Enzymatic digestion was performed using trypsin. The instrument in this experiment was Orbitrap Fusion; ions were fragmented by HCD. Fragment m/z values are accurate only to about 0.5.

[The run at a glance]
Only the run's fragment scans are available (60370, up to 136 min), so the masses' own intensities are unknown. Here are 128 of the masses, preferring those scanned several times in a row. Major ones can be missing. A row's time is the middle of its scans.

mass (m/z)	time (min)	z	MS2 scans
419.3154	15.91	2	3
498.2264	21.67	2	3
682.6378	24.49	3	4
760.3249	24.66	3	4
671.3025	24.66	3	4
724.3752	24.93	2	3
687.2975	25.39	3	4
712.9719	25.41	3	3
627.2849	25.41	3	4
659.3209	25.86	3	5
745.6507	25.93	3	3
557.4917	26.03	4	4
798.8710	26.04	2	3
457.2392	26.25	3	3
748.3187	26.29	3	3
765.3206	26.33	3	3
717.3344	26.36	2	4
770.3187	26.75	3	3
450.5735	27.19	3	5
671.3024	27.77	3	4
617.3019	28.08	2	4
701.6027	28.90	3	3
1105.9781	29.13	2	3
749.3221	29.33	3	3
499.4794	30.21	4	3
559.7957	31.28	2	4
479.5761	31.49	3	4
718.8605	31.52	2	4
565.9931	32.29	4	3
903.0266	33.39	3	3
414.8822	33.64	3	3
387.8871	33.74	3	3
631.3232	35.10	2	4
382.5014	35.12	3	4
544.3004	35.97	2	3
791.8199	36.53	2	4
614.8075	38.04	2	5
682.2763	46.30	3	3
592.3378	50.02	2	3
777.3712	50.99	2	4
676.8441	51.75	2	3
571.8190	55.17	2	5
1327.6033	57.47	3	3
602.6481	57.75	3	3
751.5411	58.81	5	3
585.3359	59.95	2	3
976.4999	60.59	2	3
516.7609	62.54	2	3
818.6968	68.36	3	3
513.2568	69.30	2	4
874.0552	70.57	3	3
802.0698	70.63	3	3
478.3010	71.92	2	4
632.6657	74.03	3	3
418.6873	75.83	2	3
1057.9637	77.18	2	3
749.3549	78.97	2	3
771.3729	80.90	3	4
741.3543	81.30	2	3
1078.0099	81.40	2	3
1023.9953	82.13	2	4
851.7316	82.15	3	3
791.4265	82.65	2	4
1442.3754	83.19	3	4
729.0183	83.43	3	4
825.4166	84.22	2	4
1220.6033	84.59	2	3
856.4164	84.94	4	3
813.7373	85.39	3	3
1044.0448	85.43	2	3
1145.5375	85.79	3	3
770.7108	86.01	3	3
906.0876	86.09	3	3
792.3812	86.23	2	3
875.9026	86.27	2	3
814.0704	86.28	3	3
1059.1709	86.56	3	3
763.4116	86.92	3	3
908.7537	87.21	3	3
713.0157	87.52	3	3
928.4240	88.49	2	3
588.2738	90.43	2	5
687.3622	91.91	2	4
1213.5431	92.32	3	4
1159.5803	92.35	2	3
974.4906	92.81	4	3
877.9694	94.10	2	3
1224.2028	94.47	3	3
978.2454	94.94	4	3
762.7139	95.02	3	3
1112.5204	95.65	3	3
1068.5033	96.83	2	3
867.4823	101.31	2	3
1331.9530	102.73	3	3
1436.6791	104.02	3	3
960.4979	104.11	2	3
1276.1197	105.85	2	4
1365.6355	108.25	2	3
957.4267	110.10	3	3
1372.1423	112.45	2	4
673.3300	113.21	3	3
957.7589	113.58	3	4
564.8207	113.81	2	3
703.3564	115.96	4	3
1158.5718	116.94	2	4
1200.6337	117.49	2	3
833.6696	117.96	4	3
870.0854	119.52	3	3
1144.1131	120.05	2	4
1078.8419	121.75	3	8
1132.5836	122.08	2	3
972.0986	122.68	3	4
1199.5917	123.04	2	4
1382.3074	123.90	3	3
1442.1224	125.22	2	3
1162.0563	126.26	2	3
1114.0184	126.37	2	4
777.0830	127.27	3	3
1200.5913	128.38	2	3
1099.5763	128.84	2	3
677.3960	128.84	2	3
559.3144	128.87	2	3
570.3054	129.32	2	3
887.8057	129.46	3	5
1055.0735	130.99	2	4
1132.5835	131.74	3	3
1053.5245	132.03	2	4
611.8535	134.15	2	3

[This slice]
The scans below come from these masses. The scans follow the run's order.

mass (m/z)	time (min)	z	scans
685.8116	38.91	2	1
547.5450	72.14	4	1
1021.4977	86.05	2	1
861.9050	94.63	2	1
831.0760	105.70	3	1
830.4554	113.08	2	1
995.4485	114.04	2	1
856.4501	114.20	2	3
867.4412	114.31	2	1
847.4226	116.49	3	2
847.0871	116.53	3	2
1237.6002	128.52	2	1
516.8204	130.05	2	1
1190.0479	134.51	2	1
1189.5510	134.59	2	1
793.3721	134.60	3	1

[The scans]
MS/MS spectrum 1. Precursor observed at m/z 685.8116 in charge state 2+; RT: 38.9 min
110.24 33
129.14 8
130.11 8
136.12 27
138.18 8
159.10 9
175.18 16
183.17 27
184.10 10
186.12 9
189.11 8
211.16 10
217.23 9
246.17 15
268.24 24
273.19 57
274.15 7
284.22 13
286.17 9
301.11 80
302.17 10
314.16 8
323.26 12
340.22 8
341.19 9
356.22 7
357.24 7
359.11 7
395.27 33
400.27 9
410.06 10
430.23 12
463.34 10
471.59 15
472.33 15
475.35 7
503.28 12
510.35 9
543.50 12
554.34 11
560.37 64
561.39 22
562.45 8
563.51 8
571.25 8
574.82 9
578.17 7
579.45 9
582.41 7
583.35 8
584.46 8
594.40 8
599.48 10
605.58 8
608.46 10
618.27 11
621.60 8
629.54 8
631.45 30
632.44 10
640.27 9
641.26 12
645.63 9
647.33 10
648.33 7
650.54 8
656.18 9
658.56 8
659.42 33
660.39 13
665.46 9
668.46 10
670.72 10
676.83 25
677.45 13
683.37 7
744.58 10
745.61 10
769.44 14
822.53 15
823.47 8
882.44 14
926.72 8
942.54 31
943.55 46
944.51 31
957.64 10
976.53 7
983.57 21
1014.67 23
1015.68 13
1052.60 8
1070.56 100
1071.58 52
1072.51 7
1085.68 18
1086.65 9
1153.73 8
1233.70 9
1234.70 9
Best candidate: HYSTIQMDGYR - 99%
Interpreted peaks: 175.18 = y1; 395.27 = y3; 510.35 = y4; 641.26 = y5; 769.44 = y6; 882.44 = y7; 983.57 = y8; 1070.56 = y9; 1233.70 = y10; 301.11 = b2; 976.53 = b8; 1052.60 = y9-H2O; 273.19 = a2; 676.83 = parent-H2O 2+; 136.12 = imm Y; 1071.58 = y9 iso1

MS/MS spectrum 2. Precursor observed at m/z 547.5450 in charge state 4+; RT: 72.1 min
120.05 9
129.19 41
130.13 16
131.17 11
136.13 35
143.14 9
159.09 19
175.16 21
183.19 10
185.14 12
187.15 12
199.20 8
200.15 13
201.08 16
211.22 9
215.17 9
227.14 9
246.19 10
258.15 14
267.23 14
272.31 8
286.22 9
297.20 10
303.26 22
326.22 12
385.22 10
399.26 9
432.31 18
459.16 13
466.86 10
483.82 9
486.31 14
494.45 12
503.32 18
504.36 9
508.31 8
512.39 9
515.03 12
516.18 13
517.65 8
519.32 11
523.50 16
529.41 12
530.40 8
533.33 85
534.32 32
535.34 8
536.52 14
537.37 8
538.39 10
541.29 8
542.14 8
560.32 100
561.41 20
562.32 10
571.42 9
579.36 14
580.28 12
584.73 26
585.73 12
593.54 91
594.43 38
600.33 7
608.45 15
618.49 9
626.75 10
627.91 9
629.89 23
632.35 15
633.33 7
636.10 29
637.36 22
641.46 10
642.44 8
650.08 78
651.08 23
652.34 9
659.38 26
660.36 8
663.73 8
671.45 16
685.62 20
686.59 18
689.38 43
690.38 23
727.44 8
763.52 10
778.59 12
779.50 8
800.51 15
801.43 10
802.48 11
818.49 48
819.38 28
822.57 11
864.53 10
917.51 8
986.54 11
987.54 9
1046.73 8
Best candidate: KAPILFHYTNLAEGVTEQR - 99%
Interpreted peaks: 175.16 = y1; 303.26 = y2; 432.31 = y3; 533.33 = y4; 632.35 = y5; 689.38 = y6; 818.49 = y7; 200.15 = b2; 297.20 = b3; 523.50 = b5; 536.52 = b9 2+; 593.54 = b10 2+; 650.08 = b11 2+; 685.62 = b12 2+; 778.59 = b14 2+; 286.22 = y2-NH3; 671.45 = y6-H2O; 600.33 = y11-H2O 2+; 183.19 = b2-NH3; 120.05 = imm F; 136.13 = imm Y; 534.32 = y4 iso1; 633.33 = y5 iso1; 690.38 = y6 iso1; 819.38 = y7 iso1

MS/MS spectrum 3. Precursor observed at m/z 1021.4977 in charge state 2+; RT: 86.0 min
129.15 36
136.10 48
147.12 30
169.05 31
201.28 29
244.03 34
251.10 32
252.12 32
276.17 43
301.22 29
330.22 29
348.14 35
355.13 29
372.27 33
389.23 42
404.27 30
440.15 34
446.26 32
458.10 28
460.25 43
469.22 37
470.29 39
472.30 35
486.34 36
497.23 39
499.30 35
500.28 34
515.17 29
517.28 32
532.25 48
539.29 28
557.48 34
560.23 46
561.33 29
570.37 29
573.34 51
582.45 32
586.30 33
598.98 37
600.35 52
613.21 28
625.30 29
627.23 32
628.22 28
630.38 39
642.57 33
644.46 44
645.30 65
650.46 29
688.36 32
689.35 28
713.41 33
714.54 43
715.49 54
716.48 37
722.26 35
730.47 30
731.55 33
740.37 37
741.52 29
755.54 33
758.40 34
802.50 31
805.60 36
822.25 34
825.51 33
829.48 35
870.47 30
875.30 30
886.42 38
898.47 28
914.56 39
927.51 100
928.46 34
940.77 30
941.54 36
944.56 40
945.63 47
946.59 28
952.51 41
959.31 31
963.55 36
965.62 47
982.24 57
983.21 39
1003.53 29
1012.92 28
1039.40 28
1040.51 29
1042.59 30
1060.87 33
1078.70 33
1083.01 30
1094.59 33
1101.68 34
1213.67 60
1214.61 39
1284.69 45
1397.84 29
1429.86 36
Best candidate: GAQN[+0.9840]GCIIAGDNPDAALALEK - 80%; or GAQ[+0.9840]NGCIIAGDNPDAALALEK - 5%
These differ only in where the modification sits.
Interpreted peaks, taking the likeliest candidate: 147.12 = y1; 276.17 = y2; 389.23 = y3; 460.25 = y4; 573.34 = y5; 644.46 = y6; 715.49 = y7; 927.51 = y9; 1213.67 = y12; 1284.69 = y13; 1397.84 = y14; 129.15 = b2; 372.27 = b4; 532.25 = b6; 645.30 = b7; 758.40 = b8; 829.48 = b9; 886.42 = b10; 355.13 = b4-NH3; 515.17 = b6-NH3; 740.37 = b8-H2O; 928.46 = y9 iso1; 1214.61 = y12 iso1

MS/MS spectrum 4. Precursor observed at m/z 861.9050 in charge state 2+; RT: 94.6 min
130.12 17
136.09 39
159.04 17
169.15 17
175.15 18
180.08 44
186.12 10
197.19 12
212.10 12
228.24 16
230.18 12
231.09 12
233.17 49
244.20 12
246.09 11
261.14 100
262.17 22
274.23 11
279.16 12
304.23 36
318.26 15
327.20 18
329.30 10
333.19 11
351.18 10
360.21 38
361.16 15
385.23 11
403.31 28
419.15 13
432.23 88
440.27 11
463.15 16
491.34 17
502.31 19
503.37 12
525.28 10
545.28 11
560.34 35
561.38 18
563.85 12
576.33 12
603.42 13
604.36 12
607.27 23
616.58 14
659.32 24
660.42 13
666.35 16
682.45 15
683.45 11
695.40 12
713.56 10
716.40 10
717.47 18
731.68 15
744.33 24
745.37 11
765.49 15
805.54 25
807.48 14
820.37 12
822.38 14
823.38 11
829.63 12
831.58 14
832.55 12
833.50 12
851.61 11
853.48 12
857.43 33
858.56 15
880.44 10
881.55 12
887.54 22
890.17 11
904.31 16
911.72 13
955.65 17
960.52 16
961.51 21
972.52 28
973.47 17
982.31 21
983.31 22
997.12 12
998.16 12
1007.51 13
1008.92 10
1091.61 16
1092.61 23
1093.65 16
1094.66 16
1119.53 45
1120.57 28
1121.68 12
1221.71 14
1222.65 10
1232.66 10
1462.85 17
Best candidate: PYVMLFDLHGMDER - 99%
Interpreted peaks: 175.15 = y1; 304.23 = y2; 419.15 = y3; 607.27 = y5; 744.33 = y6; 857.43 = y7; 972.52 = y8; 1119.53 = y9; 560.34 = y9 2+; 1232.66 = y10; 682.45 = y11 2+; 1462.85 = y12; 261.14 = b2; 360.21 = b3; 491.34 = b4; 604.36 = b5; 961.51 = b8-H2O; 233.17 = a2; 576.33 = a5; 136.09 = imm Y; 745.37 = y6 iso1; 858.56 = y7 iso1; 973.47 = y8 iso1; 1120.57 = y9 iso1

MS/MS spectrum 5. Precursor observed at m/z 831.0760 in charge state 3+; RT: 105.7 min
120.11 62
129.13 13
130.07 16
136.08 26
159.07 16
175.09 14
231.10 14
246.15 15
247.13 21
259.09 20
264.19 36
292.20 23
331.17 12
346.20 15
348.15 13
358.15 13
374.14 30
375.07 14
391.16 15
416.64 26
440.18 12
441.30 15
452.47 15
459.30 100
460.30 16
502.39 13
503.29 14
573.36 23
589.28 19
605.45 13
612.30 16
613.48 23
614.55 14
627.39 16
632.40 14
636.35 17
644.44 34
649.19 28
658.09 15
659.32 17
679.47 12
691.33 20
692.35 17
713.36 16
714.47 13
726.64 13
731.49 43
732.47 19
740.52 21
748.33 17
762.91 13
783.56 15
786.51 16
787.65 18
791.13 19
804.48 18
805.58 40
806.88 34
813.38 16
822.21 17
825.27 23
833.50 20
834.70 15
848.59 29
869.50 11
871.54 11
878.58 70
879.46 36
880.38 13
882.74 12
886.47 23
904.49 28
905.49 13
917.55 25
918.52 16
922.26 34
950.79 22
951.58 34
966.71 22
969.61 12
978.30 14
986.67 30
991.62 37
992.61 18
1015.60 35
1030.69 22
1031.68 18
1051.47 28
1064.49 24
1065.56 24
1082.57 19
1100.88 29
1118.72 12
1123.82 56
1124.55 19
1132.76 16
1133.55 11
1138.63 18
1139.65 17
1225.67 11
Best candidate: QYVEEFDGNIASFIFSGKPGTGK - 99%
Interpreted peaks: 459.30 = y5; 644.44 = y7; 731.49 = y8; 878.58 = y9; 991.62 = y10; 1138.63 = y11; 1225.67 = y12; 613.48 = y12 2+; 791.13 = y16 2+; 848.59 = y17 2+; 922.26 = y18 2+; 986.67 = y19 2+; 1100.88 = y21 2+; 292.20 = b2; 391.16 = b3; 1082.57 = b9; 129.13 = y1-H2O; 441.30 = y5-H2O; 627.39 = y7-NH3; 503.29 = b4-NH3; 1064.49 = b9-H2O; 264.19 = a2; 649.19 = y13 2+ or b5; 120.11 = imm F; 136.08 = imm Y; 460.30 = y5 iso1; 732.47 = y8 iso1; 879.46 = y9 iso1; 992.61 = y10 iso1

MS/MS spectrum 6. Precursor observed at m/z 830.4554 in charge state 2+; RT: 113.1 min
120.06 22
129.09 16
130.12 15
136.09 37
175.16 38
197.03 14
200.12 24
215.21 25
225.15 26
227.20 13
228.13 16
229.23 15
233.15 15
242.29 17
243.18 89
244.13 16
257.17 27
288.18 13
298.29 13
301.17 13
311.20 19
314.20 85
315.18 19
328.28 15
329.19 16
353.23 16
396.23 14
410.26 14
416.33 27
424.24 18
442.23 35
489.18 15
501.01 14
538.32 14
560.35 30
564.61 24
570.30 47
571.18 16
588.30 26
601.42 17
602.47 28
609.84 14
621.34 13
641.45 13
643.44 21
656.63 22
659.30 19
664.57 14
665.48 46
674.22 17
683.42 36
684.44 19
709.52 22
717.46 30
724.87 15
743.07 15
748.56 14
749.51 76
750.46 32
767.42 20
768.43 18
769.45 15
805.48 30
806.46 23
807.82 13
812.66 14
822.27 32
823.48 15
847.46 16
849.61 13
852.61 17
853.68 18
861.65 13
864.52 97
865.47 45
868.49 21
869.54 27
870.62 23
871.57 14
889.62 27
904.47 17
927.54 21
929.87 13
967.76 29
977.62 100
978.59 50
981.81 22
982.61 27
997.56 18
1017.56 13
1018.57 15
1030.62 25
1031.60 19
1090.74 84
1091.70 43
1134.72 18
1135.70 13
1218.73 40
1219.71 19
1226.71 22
Best candidate: [+27.9949]-TLAQQLIDFGEIKR - 85%; or T[+27.9949]LAQQLIDFGEIKR - 5%
These differ only in where the modification sits.
Interpreted peaks, taking the likeliest candidate: 175.16 = y1; 416.33 = y3; 602.47 = y5; 749.51 = y6; 864.52 = y7; 977.62 = y8; 1090.74 = y9; 1218.73 = y10; 609.84 = y10 2+; 709.52 = y12 2+; 130.12 = b1; 243.18 = b2; 314.20 = b3; 442.23 = b4; 570.30 = b5; 683.42 = b6; 847.46 = y7-NH3; 225.15 = b2-H2O; 424.24 = b4-H2O; 665.48 = b6-H2O; 1226.71 = b11-H2O; 215.21 = a2; 120.06 = imm F; 571.18 = b5 iso1; 684.44 = b6 iso1; 750.46 = y6 iso1; 865.47 = y7 iso1; 978.59 = y8 iso1; 1091.70 = y9 iso1; 1219.71 = y10 iso1

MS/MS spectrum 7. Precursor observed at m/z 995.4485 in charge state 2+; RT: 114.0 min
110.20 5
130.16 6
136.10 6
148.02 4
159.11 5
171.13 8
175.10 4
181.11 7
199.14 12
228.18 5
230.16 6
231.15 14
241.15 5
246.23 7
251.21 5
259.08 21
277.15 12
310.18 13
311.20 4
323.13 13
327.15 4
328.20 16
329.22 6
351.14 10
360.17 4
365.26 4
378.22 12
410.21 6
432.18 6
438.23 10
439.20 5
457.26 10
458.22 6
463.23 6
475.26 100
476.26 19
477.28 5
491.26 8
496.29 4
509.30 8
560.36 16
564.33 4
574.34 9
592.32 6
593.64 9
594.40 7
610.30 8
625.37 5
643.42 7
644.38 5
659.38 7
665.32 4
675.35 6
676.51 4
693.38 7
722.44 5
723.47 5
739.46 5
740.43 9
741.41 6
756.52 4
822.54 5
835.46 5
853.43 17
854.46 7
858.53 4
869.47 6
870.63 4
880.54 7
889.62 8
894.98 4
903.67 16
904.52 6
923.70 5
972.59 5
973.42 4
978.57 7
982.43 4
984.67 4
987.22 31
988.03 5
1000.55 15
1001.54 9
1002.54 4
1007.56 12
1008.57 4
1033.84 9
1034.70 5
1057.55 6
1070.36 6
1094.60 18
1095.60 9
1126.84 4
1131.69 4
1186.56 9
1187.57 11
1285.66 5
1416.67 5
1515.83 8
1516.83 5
Best candidate: LHNMEDLFGEVMVPTEE - 99%
Interpreted peaks: 148.02 = y1; 277.15 = y2; 378.22 = y3; 475.26 = y4; 574.34 = y5; 251.21 = b2; 365.26 = b3; 496.29 = b4; 625.37 = b5; 740.43 = b6; 853.43 = b7; 1000.55 = b8; 1057.55 = b9; 1186.56 = b10; 1285.66 = b11; 1416.67 = b12; 1515.83 = b13; 130.16 = y1-H2O; 259.08 = y2-H2O; 360.17 = y3-H2O; 457.26 = y4-H2O; 722.44 = b6-H2O; 723.47 = b6-NH3; 835.46 = b7-H2O; 982.43 = b8-H2O; 110.20 = imm H; 476.26 = y4 iso1; 741.41 = b6 iso1; 854.46 = b7 iso1; 1001.54 = b8 iso1; 1516.83 = b13 iso1

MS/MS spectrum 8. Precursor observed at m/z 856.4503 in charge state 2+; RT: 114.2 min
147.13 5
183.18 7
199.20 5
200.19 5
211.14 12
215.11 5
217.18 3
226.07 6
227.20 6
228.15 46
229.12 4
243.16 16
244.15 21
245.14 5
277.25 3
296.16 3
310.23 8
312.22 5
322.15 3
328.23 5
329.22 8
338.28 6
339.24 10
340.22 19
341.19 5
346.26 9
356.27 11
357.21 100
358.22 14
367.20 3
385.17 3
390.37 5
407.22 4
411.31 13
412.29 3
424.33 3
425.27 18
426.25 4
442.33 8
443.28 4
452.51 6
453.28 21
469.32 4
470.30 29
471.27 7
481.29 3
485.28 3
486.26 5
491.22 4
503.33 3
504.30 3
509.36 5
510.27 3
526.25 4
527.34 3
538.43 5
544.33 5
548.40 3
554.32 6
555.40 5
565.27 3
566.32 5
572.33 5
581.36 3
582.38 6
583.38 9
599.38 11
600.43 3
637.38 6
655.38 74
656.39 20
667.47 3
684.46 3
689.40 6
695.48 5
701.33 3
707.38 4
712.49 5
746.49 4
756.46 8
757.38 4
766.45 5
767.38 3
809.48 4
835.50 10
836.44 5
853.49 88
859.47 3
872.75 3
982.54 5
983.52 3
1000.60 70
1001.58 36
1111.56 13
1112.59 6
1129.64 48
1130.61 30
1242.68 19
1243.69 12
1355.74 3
Best candidate: LNELLEFPTPFTYK - 99%
Interpreted peaks: 147.13 = y1; 310.23 = y2; 411.31 = y3; 655.38 = y5; 756.46 = y6; 853.49 = y7; 1000.60 = y8; 1129.64 = y9; 1242.68 = y10; 1355.74 = y11; 228.15 = b2; 357.21 = b3; 470.30 = b4; 583.38 = b5; 712.49 = b6; 859.47 = b7; 637.38 = y5-H2O; 835.50 = y7-H2O; 982.54 = y8-H2O; 1111.56 = y9-H2O; 211.14 = b2-NH3; 339.24 = b3-H2O; 340.22 = b3-NH3; 453.28 = b4-NH3; 566.32 = b5-NH3; 695.48 = b6-NH3; 329.22 = a3; 442.33 = a4; 684.46 = a6; 358.22 = b3 iso1; 412.29 = y3 iso1; 471.27 = b4 iso1; 656.39 = y5 iso1; 757.38 = y6 iso1; 1001.58 = y8 iso1; 1130.61 = y9 iso1; 1243.69 = y10 iso1

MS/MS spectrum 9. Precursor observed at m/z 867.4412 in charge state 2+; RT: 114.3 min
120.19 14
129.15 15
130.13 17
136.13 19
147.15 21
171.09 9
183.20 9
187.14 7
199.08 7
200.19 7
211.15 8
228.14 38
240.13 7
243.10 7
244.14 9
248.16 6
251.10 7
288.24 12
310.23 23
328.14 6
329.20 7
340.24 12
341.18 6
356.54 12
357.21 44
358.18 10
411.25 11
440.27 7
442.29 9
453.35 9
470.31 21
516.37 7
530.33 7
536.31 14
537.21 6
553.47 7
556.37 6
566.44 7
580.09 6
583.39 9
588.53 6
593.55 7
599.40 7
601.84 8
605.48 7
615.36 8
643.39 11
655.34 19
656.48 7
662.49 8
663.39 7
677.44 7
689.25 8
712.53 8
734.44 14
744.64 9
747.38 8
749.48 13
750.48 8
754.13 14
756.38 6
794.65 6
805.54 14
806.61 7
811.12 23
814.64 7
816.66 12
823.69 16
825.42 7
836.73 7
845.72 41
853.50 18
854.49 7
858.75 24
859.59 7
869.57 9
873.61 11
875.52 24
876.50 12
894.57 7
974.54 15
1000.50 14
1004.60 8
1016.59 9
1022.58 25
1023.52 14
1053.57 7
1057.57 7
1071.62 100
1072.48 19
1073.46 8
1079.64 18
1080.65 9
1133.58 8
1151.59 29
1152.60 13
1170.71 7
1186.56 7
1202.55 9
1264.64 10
Against scan 8, this peptide measures about 21.98 Da heavier. The peaks in common include scan 8's b5, y1, y2, y3, y5, y6, y7 and y8. Shifted by that mass: that scan's b6 to 734.44, y9 to 1151.59, y10 to 1264.64.
Best candidate: LNELLEFPTPFTYK with a sodium ion in place of a proton (+21.982 Da) (unlocalised) - 90%
Interpreted peaks: 147.15 = y1; 310.23 = y2; 411.25 = y3; 655.34 = y5; 756.38 = y6; 853.50 = y7; 1000.50 = y8; 1151.59 = y9; 1264.64 = y10; 754.13 = y12 2+; 811.12 = y13 2+; 228.14 = b2; 357.21 = b3; 470.31 = b4; 583.39 = b5; 734.44 = b6; 1079.64 = b9; 129.15 = y1-H2O; 130.13 = y1-NH3; 1133.58 = y9-H2O; 211.15 = b2-NH3; 340.24 = b3-NH3; 453.35 = b4-NH3; 566.44 = b5-NH3; 329.20 = a3; 442.29 = a4; 858.75 = parent-H2O 2+; 120.19 = imm F; 136.13 = imm Y; 358.18 = b3 iso1; 656.48 = y5 iso1; 854.49 = y7 iso1; 1080.65 = b9 iso1; 1152.60 = y9 iso1

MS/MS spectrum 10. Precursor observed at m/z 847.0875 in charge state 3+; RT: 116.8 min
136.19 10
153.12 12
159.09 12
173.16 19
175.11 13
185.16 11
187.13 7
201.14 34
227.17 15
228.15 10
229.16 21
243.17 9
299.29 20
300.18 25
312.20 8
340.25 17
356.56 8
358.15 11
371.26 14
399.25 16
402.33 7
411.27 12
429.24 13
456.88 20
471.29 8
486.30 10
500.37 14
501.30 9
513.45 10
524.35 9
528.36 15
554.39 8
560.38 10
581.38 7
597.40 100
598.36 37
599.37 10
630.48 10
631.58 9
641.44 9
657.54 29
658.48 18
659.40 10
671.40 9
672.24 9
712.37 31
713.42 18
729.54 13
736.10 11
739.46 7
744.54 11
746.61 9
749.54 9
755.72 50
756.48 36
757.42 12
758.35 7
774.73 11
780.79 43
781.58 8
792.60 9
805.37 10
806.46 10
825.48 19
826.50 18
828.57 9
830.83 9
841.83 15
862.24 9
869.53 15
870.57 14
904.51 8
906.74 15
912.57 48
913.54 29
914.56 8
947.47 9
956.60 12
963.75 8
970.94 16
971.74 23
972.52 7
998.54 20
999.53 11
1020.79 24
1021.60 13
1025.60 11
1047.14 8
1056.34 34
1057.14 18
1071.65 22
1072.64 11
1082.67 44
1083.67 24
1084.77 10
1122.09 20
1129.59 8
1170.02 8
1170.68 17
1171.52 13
Best candidate: ISPMAVEEVIEMQGLSLDPTSHR - 99%
Interpreted peaks: 175.11 = y1; 312.20 = y2; 399.25 = y3; 500.37 = y4; 597.40 = y5; 712.37 = y6; 825.48 = y7; 912.57 = y8; 1025.60 = y9; 513.45 = y9 2+; 1082.67 = y10; 671.40 = y12 2+; 736.10 = y13 2+; 792.60 = y14 2+; 906.74 = y16 2+; 970.94 = y17 2+; 1056.34 = y19 2+; 1170.02 = y21 2+; 780.79 = y21 3+; 201.14 = b2; 429.24 = b4; 956.60 = b9; 729.54 = b13 2+; 411.27 = b4-H2O; 581.38 = b6-H2O; 173.16 = a2; 1020.79 = y18 2+ or b19 2+; 598.36 = y5 iso1; 713.42 = y6 iso1; 913.54 = y8 iso1; 1083.67 = y10 iso1

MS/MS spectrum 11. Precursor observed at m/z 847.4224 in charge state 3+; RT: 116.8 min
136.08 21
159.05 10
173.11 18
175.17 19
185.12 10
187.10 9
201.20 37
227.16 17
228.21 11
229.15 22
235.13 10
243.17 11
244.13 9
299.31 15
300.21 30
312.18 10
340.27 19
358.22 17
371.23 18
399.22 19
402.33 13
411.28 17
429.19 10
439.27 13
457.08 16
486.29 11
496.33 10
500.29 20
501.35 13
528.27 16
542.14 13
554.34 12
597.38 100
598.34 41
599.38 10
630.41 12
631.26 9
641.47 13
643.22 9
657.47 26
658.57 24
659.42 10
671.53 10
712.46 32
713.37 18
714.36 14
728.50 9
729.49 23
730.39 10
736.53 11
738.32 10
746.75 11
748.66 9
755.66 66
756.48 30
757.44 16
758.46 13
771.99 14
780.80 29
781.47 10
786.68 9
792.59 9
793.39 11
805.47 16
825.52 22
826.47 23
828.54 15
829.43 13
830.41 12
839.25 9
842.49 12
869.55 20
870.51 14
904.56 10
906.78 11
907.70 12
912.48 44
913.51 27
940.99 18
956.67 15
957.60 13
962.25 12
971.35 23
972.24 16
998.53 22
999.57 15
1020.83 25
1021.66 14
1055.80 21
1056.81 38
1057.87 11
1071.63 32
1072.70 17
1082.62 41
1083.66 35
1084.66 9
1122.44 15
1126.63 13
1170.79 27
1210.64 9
Best candidate: ISPMAVEEVIEMQGLSLDPTSHR at M+1 - 75%; or ISPMAVEEVIEMQ[+0.9840]GLSLDPTSHR - 5%
A deamidated peptide is hard to tell from a heavier isotope of the unmodified one.
Interpreted peaks, taking the likeliest candidate: 175.17 = y1; 312.18 = y2; 399.22 = y3; 597.38 = y5; 712.46 = y6; 825.52 = y7; 912.48 = y8; 1082.62 = y10; 1210.64 = y11; 671.53 = y12 2+; 792.59 = y14 2+; 906.78 = y16 2+; 201.20 = b2; 429.19 = b4; 300.21 = b6 2+; 728.50 = b7; 729.49 = b13 2+; 411.28 = b4-H2O; 500.29 = y4 or b5; 1020.83 = y18 2+ or b19 2+; 598.34 = y5 iso1; 713.37 = y6 iso1; 913.51 = y8 iso1; 1083.66 = y10 iso1

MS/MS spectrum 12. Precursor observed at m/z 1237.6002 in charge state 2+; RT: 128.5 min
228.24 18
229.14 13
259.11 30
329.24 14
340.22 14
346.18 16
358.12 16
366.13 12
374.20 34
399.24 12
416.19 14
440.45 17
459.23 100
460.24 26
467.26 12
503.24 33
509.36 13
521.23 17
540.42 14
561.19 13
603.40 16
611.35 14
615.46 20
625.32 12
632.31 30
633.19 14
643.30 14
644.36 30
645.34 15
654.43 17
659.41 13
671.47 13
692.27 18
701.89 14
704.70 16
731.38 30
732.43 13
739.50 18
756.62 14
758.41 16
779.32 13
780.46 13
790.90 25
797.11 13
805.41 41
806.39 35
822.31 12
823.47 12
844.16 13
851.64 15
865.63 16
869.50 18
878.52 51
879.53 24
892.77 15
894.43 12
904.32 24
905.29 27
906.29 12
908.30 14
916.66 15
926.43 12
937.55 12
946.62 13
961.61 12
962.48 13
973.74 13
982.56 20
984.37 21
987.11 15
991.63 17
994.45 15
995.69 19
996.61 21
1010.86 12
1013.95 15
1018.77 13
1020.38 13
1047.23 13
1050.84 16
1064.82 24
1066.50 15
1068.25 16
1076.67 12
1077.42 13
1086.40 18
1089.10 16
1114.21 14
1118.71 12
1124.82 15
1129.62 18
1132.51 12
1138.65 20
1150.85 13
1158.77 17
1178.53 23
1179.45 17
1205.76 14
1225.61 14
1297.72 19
Relative to scan 5, the neutral mass is about 17.02 Da lighter. Recurring here: scan 5's y5, y7, y8, y9, y10, y11, y12 and y16 2+. Moved by the same mass: scan 5's b3 to 374.20.
Best candidate: [-17.0265]-QYVEEFDGNIASFIFSGKPGTGK - 99%
Interpreted peaks: 459.23 = y5; 644.36 = y7; 731.38 = y8; 878.52 = y9; 991.63 = y10; 1138.65 = y11; 1225.61 = y12; 790.90 = y16 2+; 374.20 = b3; 503.24 = b4; 632.31 = b5; 779.32 = b6; 894.43 = b7; 1178.53 = b10; 346.18 = a3; 460.24 = y5 iso1; 633.19 = b5 iso1; 645.34 = y7 iso1; 732.43 = y8 iso1; 879.53 = y9 iso1; 1179.45 = b10 iso1

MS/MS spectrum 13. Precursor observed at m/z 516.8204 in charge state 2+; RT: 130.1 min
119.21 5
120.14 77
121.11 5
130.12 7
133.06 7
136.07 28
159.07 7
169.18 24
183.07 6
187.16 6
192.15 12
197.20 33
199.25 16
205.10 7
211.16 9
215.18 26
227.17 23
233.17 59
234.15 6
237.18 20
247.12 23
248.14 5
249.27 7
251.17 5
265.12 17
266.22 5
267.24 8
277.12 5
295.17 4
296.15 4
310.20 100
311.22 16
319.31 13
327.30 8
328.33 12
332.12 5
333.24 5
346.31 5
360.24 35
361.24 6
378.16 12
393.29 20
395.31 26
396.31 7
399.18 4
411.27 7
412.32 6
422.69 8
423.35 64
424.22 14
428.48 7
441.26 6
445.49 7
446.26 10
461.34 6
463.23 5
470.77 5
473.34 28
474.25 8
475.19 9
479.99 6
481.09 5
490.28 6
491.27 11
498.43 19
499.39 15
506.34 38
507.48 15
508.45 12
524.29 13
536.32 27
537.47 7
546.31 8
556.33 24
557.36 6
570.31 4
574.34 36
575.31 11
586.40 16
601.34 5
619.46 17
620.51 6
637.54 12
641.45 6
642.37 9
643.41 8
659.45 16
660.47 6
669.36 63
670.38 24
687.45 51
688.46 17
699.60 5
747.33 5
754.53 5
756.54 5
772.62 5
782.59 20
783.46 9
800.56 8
Best candidate: YTLPVLILT - 99%
Interpreted peaks: 120.14 = y1; 233.17 = y2; 346.31 = y3; 265.12 = b2; 378.16 = b3; 475.19 = b4; 574.34 = b5; 687.45 = b6; 800.56 = b7; 215.18 = y2-H2O; 441.26 = y4-H2O; 247.12 = b2-H2O; 360.24 = b3-H2O; 556.33 = b5-H2O; 669.36 = b6-H2O; 782.59 = b7-H2O; 237.18 = a2; 361.24 = b3-H2O iso1; 557.36 = b5-H2O iso1; 575.31 = b5 iso1; 670.38 = b6-H2O iso1; 688.46 = b6 iso1; 783.46 = b7-H2O iso1

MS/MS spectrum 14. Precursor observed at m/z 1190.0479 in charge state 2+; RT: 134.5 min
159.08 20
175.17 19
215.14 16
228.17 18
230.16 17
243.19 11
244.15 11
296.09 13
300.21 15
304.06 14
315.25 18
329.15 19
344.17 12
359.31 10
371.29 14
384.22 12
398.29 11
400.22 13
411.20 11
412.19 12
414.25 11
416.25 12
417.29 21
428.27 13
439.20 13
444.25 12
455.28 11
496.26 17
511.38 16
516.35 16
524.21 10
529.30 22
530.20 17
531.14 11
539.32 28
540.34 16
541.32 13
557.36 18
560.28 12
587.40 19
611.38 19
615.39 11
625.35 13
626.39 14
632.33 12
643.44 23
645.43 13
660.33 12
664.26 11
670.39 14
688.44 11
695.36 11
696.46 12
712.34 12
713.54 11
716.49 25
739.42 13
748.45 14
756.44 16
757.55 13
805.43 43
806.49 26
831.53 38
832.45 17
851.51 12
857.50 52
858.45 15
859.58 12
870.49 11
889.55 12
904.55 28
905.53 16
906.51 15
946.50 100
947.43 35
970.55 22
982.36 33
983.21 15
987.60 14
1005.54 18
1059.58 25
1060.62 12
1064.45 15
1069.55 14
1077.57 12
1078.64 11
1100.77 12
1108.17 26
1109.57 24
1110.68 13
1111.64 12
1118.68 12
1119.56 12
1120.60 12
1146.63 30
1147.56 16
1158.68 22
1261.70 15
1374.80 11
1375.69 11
Best candidate: ELAGWMCDVLDSIN[+0.9840]DEAVIER - 90%
Interpreted peaks: 175.17 = y1; 417.29 = y3; 516.35 = y4; 587.40 = y5; 716.49 = y6; 831.53 = y7; 946.50 = y8; 1059.58 = y9; 1146.63 = y10; 1261.70 = y11; 1374.80 = y12; 243.19 = b2; 371.29 = b4; 557.36 = b5; 688.44 = b6; 1005.54 = b9; 400.22 = y3-NH3; 539.32 = b5-H2O; 670.39 = b6-H2O; 215.14 = a2; 529.30 = a5; 660.33 = a6; 159.08 = imm W; 832.45 = y7 iso1; 947.43 = y8 iso1; 1060.62 = y9 iso1; 1147.56 = y10 iso1; 1375.69 = y12 iso1

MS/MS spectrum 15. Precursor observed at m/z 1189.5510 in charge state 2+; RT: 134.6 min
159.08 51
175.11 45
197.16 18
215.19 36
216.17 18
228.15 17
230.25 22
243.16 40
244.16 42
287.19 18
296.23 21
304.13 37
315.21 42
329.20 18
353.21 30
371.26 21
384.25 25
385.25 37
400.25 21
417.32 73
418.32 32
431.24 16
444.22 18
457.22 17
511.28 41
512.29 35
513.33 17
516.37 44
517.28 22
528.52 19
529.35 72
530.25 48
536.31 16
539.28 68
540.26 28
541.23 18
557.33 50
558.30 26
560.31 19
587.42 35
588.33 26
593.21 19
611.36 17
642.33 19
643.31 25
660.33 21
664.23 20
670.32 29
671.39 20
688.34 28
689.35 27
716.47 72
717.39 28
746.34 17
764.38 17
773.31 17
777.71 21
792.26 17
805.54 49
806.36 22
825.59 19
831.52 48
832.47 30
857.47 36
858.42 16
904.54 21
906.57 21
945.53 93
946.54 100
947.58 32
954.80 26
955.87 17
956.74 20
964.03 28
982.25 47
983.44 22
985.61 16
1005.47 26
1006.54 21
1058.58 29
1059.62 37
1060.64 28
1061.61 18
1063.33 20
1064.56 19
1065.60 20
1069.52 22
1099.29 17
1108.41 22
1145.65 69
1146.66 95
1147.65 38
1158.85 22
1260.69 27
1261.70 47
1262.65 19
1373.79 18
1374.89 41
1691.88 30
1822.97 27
Relative to scan 14, the neutral mass is about 0.99 Da lighter. Recurring here: that scan's b6, b9, y1, y3, y4, y5, y6 and y7.
Best candidate: ELAGWMCDVLDSINDEAVIER - 90%
Interpreted peaks: 175.11 = y1; 304.13 = y2; 417.32 = y3; 516.37 = y4; 587.42 = y5; 716.47 = y6; 831.52 = y7; 945.53 = y8; 1058.58 = y9; 1145.65 = y10; 1260.69 = y11; 1373.79 = y12; 243.16 = b2; 371.26 = b4; 557.33 = b5; 688.34 = b6; 1005.47 = b9; 287.19 = y2-NH3; 400.25 = y3-NH3; 296.23 = b3-H2O; 353.21 = b4-H2O; 539.28 = b5-H2O; 670.32 = b6-H2O; 773.31 = b7-H2O; 215.19 = a2; 529.35 = a5; 660.33 = a6; 159.08 = imm W; 540.26 = b5-H2O iso1; 717.39 = y6 iso1; 832.47 = y7 iso1; 1006.54 = b9 iso1

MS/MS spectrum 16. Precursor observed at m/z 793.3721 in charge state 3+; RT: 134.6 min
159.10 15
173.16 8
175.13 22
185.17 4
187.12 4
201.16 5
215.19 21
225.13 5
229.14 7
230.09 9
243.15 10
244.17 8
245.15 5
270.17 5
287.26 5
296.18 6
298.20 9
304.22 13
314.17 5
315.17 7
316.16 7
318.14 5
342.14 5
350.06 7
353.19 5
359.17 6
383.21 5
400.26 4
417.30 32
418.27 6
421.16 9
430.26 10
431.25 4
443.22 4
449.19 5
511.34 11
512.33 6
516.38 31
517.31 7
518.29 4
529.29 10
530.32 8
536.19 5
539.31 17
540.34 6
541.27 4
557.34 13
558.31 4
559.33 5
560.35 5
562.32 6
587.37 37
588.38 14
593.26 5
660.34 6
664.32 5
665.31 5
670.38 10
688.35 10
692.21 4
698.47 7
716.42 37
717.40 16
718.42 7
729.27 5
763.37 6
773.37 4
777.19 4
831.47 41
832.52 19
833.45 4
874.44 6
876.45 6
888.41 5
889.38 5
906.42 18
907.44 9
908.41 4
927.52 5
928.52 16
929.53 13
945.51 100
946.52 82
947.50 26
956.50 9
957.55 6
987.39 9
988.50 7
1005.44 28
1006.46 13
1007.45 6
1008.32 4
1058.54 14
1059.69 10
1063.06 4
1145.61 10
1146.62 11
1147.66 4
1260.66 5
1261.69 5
The same neutral mass as scan 15, at another charge and at about the same time. Shared peaks include scan 15's y4, y5, y6, y7, y8, y9, y10 and y11.
Best candidate: ELAGWMCDVLDSINDEAVIER - 90%
Interpreted peaks: 175.13 = y1; 304.22 = y2; 417.30 = y3; 516.38 = y4; 587.37 = y5; 716.42 = y6; 831.47 = y7; 945.51 = y8; 1058.54 = y9; 1145.61 = y10; 1260.66 = y11; 243.15 = b2; 314.17 = b3; 557.34 = b5; 688.35 = b6; 906.42 = b8; 1005.44 = b9; 400.26 = y3-NH3; 698.47 = y6-H2O; 927.52 = y8-H2O; 928.52 = y8-NH3; 225.13 = b2-H2O; 296.18 = b3-H2O; 353.19 = b4-H2O; 539.31 = b5-H2O; 670.38 = b6-H2O; 773.37 = b7-H2O; 888.41 = b8-H2O; 987.39 = b9-H2O; 215.19 = a2; 529.29 = a5; 159.10 = imm W; 418.27 = y3 iso1; 517.31 = y4 iso1; 540.34 = b5-H2O iso1; 558.31 = b5 iso1; 588.38 = y5 iso1; 832.52 = y7 iso1; 907.44 = b8 iso1; 988.50 = b9-H2O iso1; 1006.46 = b9 iso1; 1059.69 = y9 iso1; 1261.69 = y11 iso1

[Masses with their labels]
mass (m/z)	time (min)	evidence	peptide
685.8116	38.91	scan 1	HYSTIQMDGYR
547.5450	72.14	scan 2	KAPILFHYTNLAEGVTEQR
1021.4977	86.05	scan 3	GAQN[+0.9840]GCIIAGDNPDAALALEK (site uncertain)
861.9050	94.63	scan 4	PYVMLFDLHGMDER
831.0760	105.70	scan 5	QYVEEFDGNIASFIFSGKPGTGK
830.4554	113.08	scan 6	[+27.9949]-TLAQQLIDFGEIKR (site uncertain)
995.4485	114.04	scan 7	LHNMEDLFGEVMVPTEE
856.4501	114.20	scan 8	LNELLEFPTPFTYK
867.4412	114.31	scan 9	LNELLEFPTPFTYK + a sodium ion in place of a proton (+21.982 Da) (site open)
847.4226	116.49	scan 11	ISPMAVEEVIEMQGLSLDPTSHR at M+1 (uncertain)
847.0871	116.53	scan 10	ISPMAVEEVIEMQGLSLDPTSHR
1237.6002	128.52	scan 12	[-17.0265]-QYVEEFDGNIASFIFSGKPGTGK
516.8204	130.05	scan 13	YTLPVLILT
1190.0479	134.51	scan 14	ELAGWMCDVLDSIN[+0.9840]DEAVIER
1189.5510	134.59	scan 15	ELAGWMCDVLDSINDEAVIER
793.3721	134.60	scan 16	ELAGWMCDVLDSINDEAVIER